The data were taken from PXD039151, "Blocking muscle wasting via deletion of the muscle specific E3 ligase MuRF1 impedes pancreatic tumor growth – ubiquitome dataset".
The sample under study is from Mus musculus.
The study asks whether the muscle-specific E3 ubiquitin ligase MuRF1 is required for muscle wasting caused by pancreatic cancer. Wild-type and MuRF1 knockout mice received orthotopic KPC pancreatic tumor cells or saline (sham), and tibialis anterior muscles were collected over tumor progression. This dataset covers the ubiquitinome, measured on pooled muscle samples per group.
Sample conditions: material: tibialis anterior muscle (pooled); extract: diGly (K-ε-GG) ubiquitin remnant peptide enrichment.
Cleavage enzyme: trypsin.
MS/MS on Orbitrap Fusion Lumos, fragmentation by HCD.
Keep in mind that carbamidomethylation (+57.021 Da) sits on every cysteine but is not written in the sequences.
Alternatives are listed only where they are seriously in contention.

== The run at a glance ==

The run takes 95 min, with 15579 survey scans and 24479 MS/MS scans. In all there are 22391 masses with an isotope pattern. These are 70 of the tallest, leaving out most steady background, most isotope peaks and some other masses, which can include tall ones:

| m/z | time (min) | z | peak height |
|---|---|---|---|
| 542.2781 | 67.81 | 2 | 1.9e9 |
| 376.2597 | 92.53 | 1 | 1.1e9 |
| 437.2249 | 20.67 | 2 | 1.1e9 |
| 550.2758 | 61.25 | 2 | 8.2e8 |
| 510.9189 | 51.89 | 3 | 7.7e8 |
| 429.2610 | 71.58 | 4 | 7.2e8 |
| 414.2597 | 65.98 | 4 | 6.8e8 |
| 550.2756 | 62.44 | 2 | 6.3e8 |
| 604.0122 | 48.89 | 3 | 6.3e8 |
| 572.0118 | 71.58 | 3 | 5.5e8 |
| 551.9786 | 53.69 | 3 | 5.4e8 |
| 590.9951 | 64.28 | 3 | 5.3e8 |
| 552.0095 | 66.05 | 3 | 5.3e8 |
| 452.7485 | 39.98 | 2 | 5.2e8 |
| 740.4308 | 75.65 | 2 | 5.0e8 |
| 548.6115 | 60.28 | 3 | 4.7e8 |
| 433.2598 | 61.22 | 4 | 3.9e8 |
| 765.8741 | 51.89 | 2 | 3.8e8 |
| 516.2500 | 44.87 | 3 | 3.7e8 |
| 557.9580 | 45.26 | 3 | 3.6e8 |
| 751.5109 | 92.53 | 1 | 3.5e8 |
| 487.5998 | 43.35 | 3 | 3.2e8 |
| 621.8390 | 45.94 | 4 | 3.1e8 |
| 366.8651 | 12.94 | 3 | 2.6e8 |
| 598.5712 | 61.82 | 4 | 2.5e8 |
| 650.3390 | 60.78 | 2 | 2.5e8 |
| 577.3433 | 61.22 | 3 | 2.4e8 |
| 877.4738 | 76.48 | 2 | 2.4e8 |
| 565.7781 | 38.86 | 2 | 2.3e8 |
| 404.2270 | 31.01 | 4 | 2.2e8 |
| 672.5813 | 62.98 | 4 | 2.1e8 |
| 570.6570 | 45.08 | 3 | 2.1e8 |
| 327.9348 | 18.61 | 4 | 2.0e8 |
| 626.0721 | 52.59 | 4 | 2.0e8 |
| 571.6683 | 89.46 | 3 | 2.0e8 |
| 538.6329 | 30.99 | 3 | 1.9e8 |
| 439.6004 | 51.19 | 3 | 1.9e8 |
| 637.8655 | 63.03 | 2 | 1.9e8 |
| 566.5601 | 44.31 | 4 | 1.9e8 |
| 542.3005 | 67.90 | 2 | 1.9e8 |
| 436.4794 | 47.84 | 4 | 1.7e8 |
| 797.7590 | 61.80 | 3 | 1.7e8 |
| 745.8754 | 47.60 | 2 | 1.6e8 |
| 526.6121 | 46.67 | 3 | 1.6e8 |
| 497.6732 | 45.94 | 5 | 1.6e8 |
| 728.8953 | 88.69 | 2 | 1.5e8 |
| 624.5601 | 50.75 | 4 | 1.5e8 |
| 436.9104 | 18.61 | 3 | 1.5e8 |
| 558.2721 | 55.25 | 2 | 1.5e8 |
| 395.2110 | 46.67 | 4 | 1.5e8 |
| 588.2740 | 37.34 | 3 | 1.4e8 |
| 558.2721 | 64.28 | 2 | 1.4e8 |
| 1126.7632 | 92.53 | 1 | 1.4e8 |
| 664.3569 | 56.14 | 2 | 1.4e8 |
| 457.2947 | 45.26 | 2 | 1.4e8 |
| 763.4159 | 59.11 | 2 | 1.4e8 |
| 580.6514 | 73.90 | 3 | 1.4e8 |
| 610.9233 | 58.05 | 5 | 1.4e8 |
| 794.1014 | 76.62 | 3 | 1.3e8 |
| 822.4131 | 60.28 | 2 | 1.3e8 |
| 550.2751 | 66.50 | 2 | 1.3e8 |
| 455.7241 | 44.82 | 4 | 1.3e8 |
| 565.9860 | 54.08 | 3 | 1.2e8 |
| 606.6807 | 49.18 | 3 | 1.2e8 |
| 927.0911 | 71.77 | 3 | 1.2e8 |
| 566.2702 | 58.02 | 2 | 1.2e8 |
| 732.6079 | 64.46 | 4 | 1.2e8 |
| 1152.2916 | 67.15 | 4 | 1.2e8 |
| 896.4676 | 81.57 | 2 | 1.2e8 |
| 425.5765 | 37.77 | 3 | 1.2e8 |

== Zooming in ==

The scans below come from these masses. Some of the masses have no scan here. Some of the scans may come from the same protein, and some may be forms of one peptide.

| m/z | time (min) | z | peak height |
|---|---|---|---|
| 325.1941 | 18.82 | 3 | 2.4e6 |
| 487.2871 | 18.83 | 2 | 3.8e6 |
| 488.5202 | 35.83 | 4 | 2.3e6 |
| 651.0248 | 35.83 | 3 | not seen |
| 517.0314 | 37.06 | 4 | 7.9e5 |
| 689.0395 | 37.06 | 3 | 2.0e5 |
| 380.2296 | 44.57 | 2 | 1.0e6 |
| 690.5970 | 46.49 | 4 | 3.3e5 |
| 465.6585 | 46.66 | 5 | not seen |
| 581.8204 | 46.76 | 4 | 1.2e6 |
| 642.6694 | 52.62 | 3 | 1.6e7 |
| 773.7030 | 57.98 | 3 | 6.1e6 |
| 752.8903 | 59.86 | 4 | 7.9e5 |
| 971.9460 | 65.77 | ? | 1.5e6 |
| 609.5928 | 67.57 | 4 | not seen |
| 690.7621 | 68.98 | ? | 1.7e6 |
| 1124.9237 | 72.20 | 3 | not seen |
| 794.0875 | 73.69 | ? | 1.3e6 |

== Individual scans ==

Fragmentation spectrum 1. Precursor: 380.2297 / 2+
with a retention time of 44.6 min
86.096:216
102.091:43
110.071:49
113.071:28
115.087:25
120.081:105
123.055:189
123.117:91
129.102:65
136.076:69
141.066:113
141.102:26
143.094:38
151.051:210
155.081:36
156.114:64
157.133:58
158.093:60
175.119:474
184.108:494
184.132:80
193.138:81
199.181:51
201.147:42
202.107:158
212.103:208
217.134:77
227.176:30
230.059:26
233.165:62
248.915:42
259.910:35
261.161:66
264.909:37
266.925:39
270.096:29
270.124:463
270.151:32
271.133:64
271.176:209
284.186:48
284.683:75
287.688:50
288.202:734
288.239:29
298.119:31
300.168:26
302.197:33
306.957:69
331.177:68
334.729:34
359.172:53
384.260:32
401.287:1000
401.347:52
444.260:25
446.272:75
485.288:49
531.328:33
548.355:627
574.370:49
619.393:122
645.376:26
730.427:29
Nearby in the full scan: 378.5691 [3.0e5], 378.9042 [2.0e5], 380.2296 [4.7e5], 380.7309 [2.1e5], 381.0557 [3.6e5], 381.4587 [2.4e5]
Identified fragments: immonium L/I (86.10) | a2 (113.07) | immonium F (120.08) | b2-H2O (123.06) | b2 (141.07) | int T(-h2o)A (155.08) | y1-NH3 (158.09) | y1 (175.12) | a3 (184.11) | int II-CO (199.18) | b3 (212.10) | int II (227.18) | int FI-CO (233.17) | int FI (261.16) | y2-NH3 (271.18) | y2 (288.20) | a4 (331.18) | b4 (359.17) | y3-NH3 (384.26) | y3 (401.29) | y4-NH3 (531.33) | y4 (548.36) | y5 (619.39)
Leading candidate: GT(-h2o)AFIIR
Estimated confidence: strong, 90%
Source protein: Cation-independent mannose-6-phosphate receptor (Igf2r, Q07113)

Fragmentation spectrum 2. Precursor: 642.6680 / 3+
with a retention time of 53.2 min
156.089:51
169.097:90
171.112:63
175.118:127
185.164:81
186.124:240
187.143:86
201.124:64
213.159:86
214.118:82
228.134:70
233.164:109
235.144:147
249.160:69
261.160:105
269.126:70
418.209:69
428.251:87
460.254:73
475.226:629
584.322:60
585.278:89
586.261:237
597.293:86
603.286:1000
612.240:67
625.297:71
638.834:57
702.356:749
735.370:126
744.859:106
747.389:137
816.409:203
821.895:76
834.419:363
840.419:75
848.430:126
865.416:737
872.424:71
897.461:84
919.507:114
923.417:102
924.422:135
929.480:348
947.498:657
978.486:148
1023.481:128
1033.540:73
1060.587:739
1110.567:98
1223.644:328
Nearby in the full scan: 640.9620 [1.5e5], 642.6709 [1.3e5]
Identified fragments: nothing assigned
Leading candidate: no confident match

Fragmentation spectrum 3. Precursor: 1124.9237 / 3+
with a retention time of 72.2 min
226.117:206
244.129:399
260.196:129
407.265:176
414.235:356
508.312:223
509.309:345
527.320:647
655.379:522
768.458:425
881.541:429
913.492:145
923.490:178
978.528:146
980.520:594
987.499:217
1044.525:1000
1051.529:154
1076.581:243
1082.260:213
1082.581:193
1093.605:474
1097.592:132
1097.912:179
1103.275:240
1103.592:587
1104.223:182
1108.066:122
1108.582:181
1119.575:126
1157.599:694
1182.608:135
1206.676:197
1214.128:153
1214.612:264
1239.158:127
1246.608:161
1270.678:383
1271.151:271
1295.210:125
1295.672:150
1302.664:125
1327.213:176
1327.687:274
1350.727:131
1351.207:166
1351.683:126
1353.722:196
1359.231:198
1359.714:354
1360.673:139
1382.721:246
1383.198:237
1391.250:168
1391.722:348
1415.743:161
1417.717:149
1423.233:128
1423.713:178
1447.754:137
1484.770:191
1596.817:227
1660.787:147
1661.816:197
Identified fragments: y2 (260.20) | y3 (407.27) | b4 (414.24) | y4 (508.31) | b5-H2O (509.31) | b5 (527.32) | b6 (655.38) | b7 (768.46) | b8 (881.54) | b18-NH3++ (1051.53) | y20++ (1108.07) | y22++ (1246.61) | b25-NH3++ (1351.21) | b25++ (1359.71) | y25++ (1423.71)
Leading candidate: VADKIQLINYMLDKVNEMIIGGGMAFTFLK
Estimated confidence: weak, 40%

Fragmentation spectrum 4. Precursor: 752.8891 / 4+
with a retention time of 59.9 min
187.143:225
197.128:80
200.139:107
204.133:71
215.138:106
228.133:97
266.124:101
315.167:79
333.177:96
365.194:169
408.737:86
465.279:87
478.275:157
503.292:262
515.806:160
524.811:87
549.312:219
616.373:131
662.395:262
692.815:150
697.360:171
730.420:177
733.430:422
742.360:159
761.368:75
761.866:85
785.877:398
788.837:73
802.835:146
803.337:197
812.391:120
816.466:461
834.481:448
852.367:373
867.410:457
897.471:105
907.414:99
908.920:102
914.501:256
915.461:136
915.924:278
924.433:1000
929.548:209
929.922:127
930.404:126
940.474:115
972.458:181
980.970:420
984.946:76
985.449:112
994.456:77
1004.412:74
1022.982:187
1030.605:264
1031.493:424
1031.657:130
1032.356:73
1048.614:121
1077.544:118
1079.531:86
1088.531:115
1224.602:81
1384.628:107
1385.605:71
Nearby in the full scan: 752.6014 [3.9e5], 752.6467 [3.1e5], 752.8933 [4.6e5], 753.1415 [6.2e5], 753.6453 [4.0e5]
Identified fragments: int TL-CO (187.14) | int TL-H2O (197.13) | a2 (200.14) | y2 (204.13) | int TL (215.14) | b2 (228.13) | y3-H2O (315.17) | y3 (333.18) | b3 (365.19) | b8-H2O++ (408.74) | b9-H2O++ (465.28) | b4 (478.28) | b10-H2O++ (515.81) | b10++ (524.81) | b5 (549.31) | b6 (662.40) | y11++ (692.82) | y6 (697.36) | b7 (733.43) | y12++ (742.36) | y13++ (785.88) | y7 (812.39) | b8-H2O (816.47) | b8 (834.48) | y14++ (867.41) | y15-NH3++ (915.92) | y15++ (924.43) | b9-H2O (929.55) | y8 (940.47) | y16-NH3++ (972.46) | y16++ (980.97) | y17-NH3++ (1022.98) | b10-H2O (1030.61) | y17++ (1031.49) | b10 (1048.61) | y9 (1077.54) | y18-NH3++ (1079.53) | y10 (1224.60) | y11 (1384.63)
Leading candidate: NIHIALATLTLNYSVCFHKDHNIEGK
Estimated confidence: very strong, 99%
Source protein: Phospholipase A-2-activating protein (Plaa, P27612)

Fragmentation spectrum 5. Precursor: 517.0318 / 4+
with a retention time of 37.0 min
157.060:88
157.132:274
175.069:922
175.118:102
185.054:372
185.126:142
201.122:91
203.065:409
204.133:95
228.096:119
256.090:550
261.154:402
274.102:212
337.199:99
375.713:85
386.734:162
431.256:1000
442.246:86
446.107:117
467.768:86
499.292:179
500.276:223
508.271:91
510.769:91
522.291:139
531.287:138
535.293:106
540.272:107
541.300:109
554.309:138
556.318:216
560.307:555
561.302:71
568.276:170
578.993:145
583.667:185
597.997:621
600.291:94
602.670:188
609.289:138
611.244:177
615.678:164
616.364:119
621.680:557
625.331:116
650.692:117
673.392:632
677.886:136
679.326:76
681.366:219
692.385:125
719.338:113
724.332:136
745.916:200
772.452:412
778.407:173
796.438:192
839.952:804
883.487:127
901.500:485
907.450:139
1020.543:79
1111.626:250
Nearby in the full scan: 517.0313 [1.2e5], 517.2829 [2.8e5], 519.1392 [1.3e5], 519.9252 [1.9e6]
Identified fragments: int AL-CO (157.13) | a2 (175.07) | b2-H2O (185.05) | int AL (185.13) | int LS (201.12) | b2 (203.07) | y2 (204.13) | b3-H2O (256.09) | y3 (261.15) | b3 (274.10) | y6++ (337.20) | y7++ (386.73) | y5 (431.26) | y8-H2O++ (442.25) | y13+++ (531.29) | y10++ (556.32) | y14+++ (560.31) | int STHK(gg) (568.28) | y15+++ (598.00) | y16+++ (621.68) | y17+++ (650.69) | y6 (673.39) | y12++ (745.92) | y7 (772.45) | y13++ (796.44) | y14++ (839.95) | y8-H2O (883.49) | y8 (901.50) | y10 (1111.63)
Leading candidate: DSALSTHK(gg)PIEVK(gg)GLGGK
Estimated confidence: strong, 90%
Source protein: Isoform 2 of LIM domain-binding protein 3 (Ldb3, Q9JKS4-2) (or a close relative)

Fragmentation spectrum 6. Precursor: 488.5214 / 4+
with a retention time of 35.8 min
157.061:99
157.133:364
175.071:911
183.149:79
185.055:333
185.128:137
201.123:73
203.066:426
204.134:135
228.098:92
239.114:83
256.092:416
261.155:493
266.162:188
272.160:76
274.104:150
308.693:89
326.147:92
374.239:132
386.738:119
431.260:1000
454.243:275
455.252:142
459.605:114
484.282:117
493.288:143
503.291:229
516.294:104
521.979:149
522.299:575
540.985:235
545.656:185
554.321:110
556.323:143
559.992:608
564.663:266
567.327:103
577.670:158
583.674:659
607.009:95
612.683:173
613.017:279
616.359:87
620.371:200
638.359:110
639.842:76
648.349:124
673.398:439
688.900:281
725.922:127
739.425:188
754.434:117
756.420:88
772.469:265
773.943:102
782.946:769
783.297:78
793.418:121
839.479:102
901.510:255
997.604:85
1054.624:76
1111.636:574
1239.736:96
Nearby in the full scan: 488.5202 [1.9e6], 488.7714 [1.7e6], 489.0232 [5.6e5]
Relative to scan 5, the neutral mass is about 114.04 Da lighter. Shared peaks include that scan's y3, y5, y6, y7, y7++, y8, y10 and y10++. Moved by the same mass, divided by the ion's charge: scan 5's y12++ to 688.90, y13++ to 739.43, y14++ to 782.95, y14+++ to 522.30, y15+++ to 559.99.
Identified fragments: int AL-CO (157.13) | a2 (175.07) | b2-H2O (185.06) | int AL (185.13) | int LS (201.12) | b2 (203.07) | y2 (204.13) | int TH (239.11) | b3-H2O (256.09) | y3 (261.16) | int HK (266.16) | int SAL (272.16) | b3 (274.10) | int STH (326.15) | y4 (374.24) | y7++ (386.74) | y5 (431.26) | int STHK (454.24) | y12+++ (459.61) | y13+++ (493.29) | y14+++ (522.30) | y10++ (556.32) | y15+++ (559.99) | y16+++ (583.67) | y17+++ (612.68) | y17+++ M+1 (613.02) | y11++ (620.37) | b12++ (639.84) | y6 (673.40) | y12++ (688.90) | y13++ (739.43) | y7 (772.47) | y14-H2O++ (773.94) | y14++ (782.95) | y15++ (839.48) | y8 (901.51) | y10 (1111.64) | y11 (1239.74)
Leading candidate: DSALSTHKPIEVK(gg)GLGGK
Estimated confidence: very strong, 99%
Source protein: Isoform 2 of LIM domain-binding protein 3 (Ldb3, Q9JKS4-2) (or a close relative)

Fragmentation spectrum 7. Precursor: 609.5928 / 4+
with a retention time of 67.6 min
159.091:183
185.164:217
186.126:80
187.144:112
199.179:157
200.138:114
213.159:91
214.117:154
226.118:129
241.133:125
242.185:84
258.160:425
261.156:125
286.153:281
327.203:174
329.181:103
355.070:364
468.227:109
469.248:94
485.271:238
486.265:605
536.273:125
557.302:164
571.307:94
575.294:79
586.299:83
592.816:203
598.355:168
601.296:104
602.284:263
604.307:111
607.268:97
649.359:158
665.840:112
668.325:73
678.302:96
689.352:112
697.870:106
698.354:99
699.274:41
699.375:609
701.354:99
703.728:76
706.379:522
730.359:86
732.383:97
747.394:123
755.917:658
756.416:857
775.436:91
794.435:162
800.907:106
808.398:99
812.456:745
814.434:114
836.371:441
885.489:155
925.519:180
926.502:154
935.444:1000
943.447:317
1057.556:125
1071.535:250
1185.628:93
Identified fragments: int IV-CO (185.16) | int IV (213.16) | int VN (214.12) | int PQ (226.12) | int LK (242.19) | y2 (261.16) | b5++ (286.15) | int IVN (327.20) | int LKDQ (485.27) | y4 (486.27) | y9++ (536.27) | y5 (557.30) | b5 (571.31) | y10++ (592.82) | y11++ (649.36) | y12-NH3++ (697.87) | b6 (699.38) | y12++ (706.38) | y13-NH3++ (747.39) | y13++ (755.92) | y13++ M+1 (756.42) | b7-H2O (794.44) | b7 (812.46) | y8 (943.45) | y9 (1071.54)
Leading candidate: (ac)-ATLKDQLIVNLLKEEQAPQNK
Estimated confidence: very strong, 99%
Source protein: L-lactate dehydrogenase A chain (Ldha, P06151)

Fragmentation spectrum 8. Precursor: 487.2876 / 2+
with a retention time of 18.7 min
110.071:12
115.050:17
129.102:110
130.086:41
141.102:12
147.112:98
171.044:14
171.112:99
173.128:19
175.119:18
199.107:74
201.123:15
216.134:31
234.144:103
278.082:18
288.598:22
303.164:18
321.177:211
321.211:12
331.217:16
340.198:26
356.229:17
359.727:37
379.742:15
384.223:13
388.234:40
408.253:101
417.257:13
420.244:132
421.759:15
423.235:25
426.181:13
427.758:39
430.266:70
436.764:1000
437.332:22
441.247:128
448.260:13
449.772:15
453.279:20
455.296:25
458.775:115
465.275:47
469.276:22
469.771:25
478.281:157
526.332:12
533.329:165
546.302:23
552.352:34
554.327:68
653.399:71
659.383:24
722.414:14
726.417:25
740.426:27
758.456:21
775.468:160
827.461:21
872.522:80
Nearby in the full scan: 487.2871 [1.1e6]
Identified fragments: y1-H2O (129.10) | y1-NH3 (130.09) | y1 (147.11) | a2 (171.11) | b2 (199.11) | y2-H2O (216.13) | y2 (234.14) | y3-H2O (303.16) | y3 (321.18) | int PK(gg) (340.20) | int K(gg)I (356.23) | y6++ (388.23) | y4 (420.24) | b3-H2O (423.24) | y7-H2O++ (427.76) | y7++ (436.76) | b3 (441.25) | int PK(gg)I (453.28) | int K(gg)IV (455.30) | prec-H2O++ (478.28) | a4 (526.33) | y5 (533.33) | int PK(gg)IV (552.35) | b4 (554.33) | b5 (653.40) | b6-H2O (722.41) | int PK(gg)IVSS (726.42) | b6 (740.43) | y6 (775.47) | b7 (827.46) | y7 (872.52)
Leading candidate: TPK(gg)IVSSK
Estimated confidence: very strong, 99%
Source protein: L-lactate dehydrogenase A chain (Ldha, P06151)

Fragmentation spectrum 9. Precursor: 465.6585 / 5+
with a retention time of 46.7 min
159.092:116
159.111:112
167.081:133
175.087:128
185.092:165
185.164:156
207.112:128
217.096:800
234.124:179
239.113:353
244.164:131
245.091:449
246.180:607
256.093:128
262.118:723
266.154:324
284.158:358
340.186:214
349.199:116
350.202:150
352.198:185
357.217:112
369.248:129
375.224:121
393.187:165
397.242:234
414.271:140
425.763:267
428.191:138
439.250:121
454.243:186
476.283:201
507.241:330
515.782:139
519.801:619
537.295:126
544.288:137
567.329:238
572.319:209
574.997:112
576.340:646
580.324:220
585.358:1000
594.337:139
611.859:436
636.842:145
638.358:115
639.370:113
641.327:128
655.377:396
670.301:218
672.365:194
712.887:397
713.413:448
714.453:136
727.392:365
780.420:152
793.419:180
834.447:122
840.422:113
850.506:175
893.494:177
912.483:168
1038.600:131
Identified fragments: int PS-H2O (167.08) | int PS (185.09) | a2 (234.12) | int TH (239.11) | b2-NH3 (245.09) | y2 (246.18) | b2 (262.12) | int PSV (284.16) | int PIE (340.19) | y3-H2O (357.22) | y3 (375.22) | int PSVL (397.24) | y7++ (425.76) | b4-H2O (428.19) | int PIEV (439.25) | y8++ (476.28) | y9++ (519.80) | y10-H2O++ (567.33) | y10++ (576.34) | y5 (585.36) | y11++ (611.86) | b6-NH3 (641.33) | y12++ (655.38) | y13++ (712.89) | y7 (850.51) | y9 (1038.60)
Leading candidate: FNPSVLK(gg)DSALSTHKPIEVK
Estimated confidence: very strong, 99%
Source protein: Isoform 2 of LIM domain-binding protein 3 (Ldb3, Q9JKS4-2) (or a close relative)

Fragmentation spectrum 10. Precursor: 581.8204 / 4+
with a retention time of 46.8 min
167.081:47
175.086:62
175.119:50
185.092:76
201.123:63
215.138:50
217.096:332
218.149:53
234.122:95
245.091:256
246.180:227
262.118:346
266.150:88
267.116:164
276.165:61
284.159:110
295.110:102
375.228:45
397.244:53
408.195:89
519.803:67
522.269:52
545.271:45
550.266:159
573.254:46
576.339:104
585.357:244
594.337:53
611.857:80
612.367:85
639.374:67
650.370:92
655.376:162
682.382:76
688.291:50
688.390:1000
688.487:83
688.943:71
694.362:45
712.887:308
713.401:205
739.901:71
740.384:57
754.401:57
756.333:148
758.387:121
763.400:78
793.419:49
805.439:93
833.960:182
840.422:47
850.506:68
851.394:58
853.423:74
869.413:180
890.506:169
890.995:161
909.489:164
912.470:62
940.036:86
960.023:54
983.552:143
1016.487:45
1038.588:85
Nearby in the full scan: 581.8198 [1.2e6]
Same neutral mass as scan 9, at another charge and at about the same time. The peaks in common include that scan's y5, y7, y9, y9++, y10++, y11++, y12++ and y13++.
Identified fragments: int PS-H2O (167.08) | int PS (185.09) | int LS (201.12) | a2 (234.12) | b2-NH3 (245.09) | y2 (246.18) | b2 (262.12) | int PSV-H2O (266.15) | int PSV (284.16) | y3 (375.23) | int PSVL (397.24) | y9++ (519.80) | b5 (545.27) | y10++ (576.34) | y5 (585.36) | y11++ (611.86) | y12++ (655.38) | y18+++ (688.39) | y13++ (712.89) | y14++ (833.96) | y7 (850.51) | y15++ (890.51) | y16++ (940.04) | y17++ (983.55) | y9 (1038.59)
Leading candidate: FNPSVLK(gg)DSALSTHKPIEVK
Estimated confidence: very strong, 99%
Source protein: Isoform 2 of LIM domain-binding protein 3 (Ldb3, Q9JKS4-2) (or a close relative)

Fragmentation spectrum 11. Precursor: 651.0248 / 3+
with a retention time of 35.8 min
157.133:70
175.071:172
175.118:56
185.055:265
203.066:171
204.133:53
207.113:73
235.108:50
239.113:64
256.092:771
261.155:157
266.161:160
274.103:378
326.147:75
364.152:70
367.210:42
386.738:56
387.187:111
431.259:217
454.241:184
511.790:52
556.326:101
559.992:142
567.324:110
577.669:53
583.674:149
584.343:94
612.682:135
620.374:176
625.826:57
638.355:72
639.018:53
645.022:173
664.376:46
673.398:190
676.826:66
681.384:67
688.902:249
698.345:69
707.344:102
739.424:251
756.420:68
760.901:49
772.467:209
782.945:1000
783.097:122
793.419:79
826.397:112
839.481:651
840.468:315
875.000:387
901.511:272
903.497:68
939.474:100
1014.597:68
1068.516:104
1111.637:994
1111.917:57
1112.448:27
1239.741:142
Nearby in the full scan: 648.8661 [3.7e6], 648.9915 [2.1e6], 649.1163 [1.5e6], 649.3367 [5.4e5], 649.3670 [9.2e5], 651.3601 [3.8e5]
The same neutral mass as scan 6, at another charge and at about the same time. Recurring here: scan 6's y11++, y12++, y13++, y14++, y15++, y15+++, y16+++ and y17+++.
Identified fragments: a2 (175.07) | b2-H2O (185.06) | b2 (203.07) | y2 (204.13) | int TH (239.11) | b3-H2O (256.09) | y3 (261.16) | int HK (266.16) | b3 (274.10) | int STH (326.15) | int THK (367.21) | y7++ (386.74) | b4 (387.19) | y5 (431.26) | int STHK (454.24) | y10++ (556.33) | y15+++ (559.99) | y16+++ (583.67) | int IEVK(gg) (584.34) | y17+++ (612.68) | y11++ (620.37) | prec-H2O+++ (645.02) | y6 (673.40) | y12++ (688.90) | y13++ (739.42) | b13++ (760.90) | y7 (772.47) | y14++ (782.95) | y15++ (839.48) | y16++ (875.00) | y8 (901.51) | y9 (1014.60) | y10 (1111.64) | y11 (1239.74)
Leading candidate: DSALSTHKPIEVK(gg)GLGGK
Estimated confidence: very strong, 99%
Source protein: Isoform 2 of LIM domain-binding protein 3 (Ldb3, Q9JKS4-2) (or a close relative)

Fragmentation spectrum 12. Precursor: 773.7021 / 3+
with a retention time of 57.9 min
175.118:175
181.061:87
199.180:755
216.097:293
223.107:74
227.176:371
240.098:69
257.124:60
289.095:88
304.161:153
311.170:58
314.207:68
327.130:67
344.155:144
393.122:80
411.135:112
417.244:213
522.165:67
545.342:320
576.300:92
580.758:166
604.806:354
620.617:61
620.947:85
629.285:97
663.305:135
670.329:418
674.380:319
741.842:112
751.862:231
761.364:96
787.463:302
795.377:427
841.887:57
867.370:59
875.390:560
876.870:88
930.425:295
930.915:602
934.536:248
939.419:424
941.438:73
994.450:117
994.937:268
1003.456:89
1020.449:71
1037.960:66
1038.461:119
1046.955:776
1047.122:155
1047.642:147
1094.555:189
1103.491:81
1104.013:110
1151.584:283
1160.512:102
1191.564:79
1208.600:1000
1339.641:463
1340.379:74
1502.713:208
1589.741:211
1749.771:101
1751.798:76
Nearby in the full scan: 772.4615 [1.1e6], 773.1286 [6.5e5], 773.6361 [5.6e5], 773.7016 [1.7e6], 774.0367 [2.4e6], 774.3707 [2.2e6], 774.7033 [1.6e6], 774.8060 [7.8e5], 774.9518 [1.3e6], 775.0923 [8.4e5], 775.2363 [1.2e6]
Identified fragments: y1 (175.12) | a2 (199.18) | int SQ (216.10) | b2 (227.18) | int QQ (257.12) | int QC (289.10) | y2 (304.16) | b3 (314.21) | int SQQ (344.16) | int CSY-H2O (393.12) | int CSY (411.14) | y3 (417.24) | y4 (545.34) | y9++ (576.30) | y10++ (604.81) | y11++ (670.33) | y5 (674.38) | y12++ (751.86) | y6 (787.46) | y13++ (795.38) | y14++ (875.39) | y15-H2O++ (930.43) | y15-NH3++ (930.92) | y7 (934.54) | y15++ (939.42) | y16-H2O++ (994.45) | y16-NH3++ (994.94) | y16++ (1003.46) | y17-H2O++ (1037.96) | y17-NH3++ (1038.46) | y17++ (1046.96) | y8 (1094.56) | y18++ (1103.49) | y9 (1151.58) | y10-NH3 (1191.56) | y10 (1208.60) | y11 (1339.64) | y12 (1502.71) | y13 (1589.74) | y14 (1749.77)
Leading candidate: LLSQQCSYMGGCFLEKIER
Estimated confidence: very strong, 99%
Source protein: Sarcalumenin (Srl, Q7TQ48)

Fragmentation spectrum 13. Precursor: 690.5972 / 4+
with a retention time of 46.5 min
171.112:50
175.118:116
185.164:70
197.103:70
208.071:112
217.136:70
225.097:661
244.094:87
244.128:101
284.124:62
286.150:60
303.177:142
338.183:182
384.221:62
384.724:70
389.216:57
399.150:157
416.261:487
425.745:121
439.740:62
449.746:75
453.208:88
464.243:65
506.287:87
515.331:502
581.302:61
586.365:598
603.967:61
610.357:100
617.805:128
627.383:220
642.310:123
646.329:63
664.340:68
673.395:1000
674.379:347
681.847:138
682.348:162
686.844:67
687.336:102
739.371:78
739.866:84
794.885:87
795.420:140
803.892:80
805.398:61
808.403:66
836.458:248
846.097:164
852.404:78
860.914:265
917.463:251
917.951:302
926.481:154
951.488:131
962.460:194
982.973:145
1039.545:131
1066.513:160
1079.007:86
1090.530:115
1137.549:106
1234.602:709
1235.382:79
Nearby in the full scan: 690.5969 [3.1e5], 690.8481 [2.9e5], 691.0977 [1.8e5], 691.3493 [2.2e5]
Identified fragments: int AV (171.11) | y1 (175.12) | a2 (197.10) | b2 (225.10) | int NE (244.09) | int DK (244.13) | int PAD (284.12) | y2-NH3 (286.15) | y2 (303.18) | b3 (338.18) | b7-H2O++ (389.22) | int PADD (399.15) | y3 (416.26) | b4 (453.21) | y4 (515.33) | b5 (581.30) | y5 (586.37) | y11++ (617.81) | b6-H2O (664.34) | y6 (673.40) | y12++ (681.85) | b6 (682.35) | y13++ (739.37) | y13++ M+1 (739.87) | y14-H2O++ (794.89) | y14++ (803.89) | y7 (836.46) | y15-NH3++ (852.40) | y15++ (860.91) | y16++ (917.46) | b8 (926.48) | y8 (951.49) | b17++ (962.46) | y17++ (982.97) | b9 (1039.55) | y9 (1066.51) | b19-NH3++ (1079.01) | y10 (1137.55) | y11 (1234.60)
Leading candidate: SHIDKTLMLNEDKPADDYSAVLQR
Estimated confidence: very strong, 99%
Source protein: Sarcalumenin (Srl, Q7TQ48)

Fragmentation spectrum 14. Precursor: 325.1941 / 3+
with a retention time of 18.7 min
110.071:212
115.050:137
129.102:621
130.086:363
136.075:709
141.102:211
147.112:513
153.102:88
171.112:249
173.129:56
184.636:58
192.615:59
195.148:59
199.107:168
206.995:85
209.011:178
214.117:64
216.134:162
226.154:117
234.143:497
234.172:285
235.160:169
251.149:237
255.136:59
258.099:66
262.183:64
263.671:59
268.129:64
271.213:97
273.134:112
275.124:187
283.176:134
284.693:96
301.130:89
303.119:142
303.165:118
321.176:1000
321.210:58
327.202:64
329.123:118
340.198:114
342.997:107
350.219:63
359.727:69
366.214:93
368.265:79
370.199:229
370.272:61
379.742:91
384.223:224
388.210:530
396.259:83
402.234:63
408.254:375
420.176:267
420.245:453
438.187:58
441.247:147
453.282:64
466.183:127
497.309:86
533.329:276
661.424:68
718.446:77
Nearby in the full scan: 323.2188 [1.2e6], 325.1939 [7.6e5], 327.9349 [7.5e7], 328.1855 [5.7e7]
The same neutral mass as scan 8, in a different charge state and at about the same time. Recurring here: scan 8's b2, b3, y1, y2, y3, y4 and y5.
Identified fragments: y1-H2O (129.10) | y1-NH3 (130.09) | y1 (147.11) | a2 (171.11) | b2 (199.11) | y2-H2O (216.13) | y2 (234.14) | y3-H2O (303.17) | y3 (321.18) | b5++ (327.20) | y4-H2O (402.23) | y4 (420.25) | b3 (441.25) | int PK(gg)I (453.28) | y5 (533.33)
Leading candidate: TPK(gg)IVSSK
Estimated confidence: very strong, 99%
Source protein: L-lactate dehydrogenase A chain (Ldha, P06151)

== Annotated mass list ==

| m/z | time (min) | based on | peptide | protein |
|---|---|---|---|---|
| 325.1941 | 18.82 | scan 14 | TPK(gg)IVSSK | Ldha |
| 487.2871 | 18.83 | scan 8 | TPK(gg)IVSSK | Ldha |
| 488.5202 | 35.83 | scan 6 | DSALSTHKPIEVK(gg)GLGGK | Ldb3 (or a close relative) |
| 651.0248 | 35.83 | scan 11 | DSALSTHKPIEVK(gg)GLGGK | Ldb3 (or a close relative) |
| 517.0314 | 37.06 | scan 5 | DSALSTHK(gg)PIEVK(gg)GLGGK | Ldb3 (or a close relative) |
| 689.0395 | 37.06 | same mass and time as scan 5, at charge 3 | DSALSTHK(gg)PIEVK(gg)GLGGK | Ldb3 (or a close relative) |
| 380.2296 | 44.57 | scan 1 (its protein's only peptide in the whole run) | GT(-h2o)AFIIR | Igf2r (rests on one peptide) |
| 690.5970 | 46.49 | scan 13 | SHIDKTLMLNEDKPADDYSAVLQR | Srl |
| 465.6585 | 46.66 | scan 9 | FNPSVLK(gg)DSALSTHKPIEVK | Ldb3 (or a close relative) |
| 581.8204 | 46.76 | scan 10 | FNPSVLK(gg)DSALSTHKPIEVK | Ldb3 (or a close relative) |
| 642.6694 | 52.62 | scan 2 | unlabelled | - |
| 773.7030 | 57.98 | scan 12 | LLSQQCSYMGGCFLEKIER | Srl |
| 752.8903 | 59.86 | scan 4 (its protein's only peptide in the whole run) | NIHIALATLTLNYSVCFHKDHNIEGK | Plaa (rests on one peptide) |
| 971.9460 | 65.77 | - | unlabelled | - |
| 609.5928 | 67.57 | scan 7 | (ac)-ATLKDQLIVNLLKEEQAPQNK | Ldha |
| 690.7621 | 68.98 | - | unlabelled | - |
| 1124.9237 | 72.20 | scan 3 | VADKIQLINYMLDKVNEMIIGGGMAFTFLK (only a guess) | - |
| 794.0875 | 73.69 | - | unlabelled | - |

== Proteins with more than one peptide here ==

- Scans 5, 6, 9, 10 and 11: 2 peptides of Isoform 2 of LIM domain-binding protein 3 (Ldb3, Q9JKS4-2). These scans cover residues 122-146 of its 684 residues. Each could also come from a close relative.
- Scans 7, 8 and 14: 2 peptides of L-lactate dehydrogenase A chain (Ldha, P06151). These scans cover residues 2-22 and 74-81 of its 332 residues.
- Scans 12 and 13: 2 peptides of Sarcalumenin (Srl, Q7TQ48). These scans cover residues 35-58 and 414-432 of its 472 residues.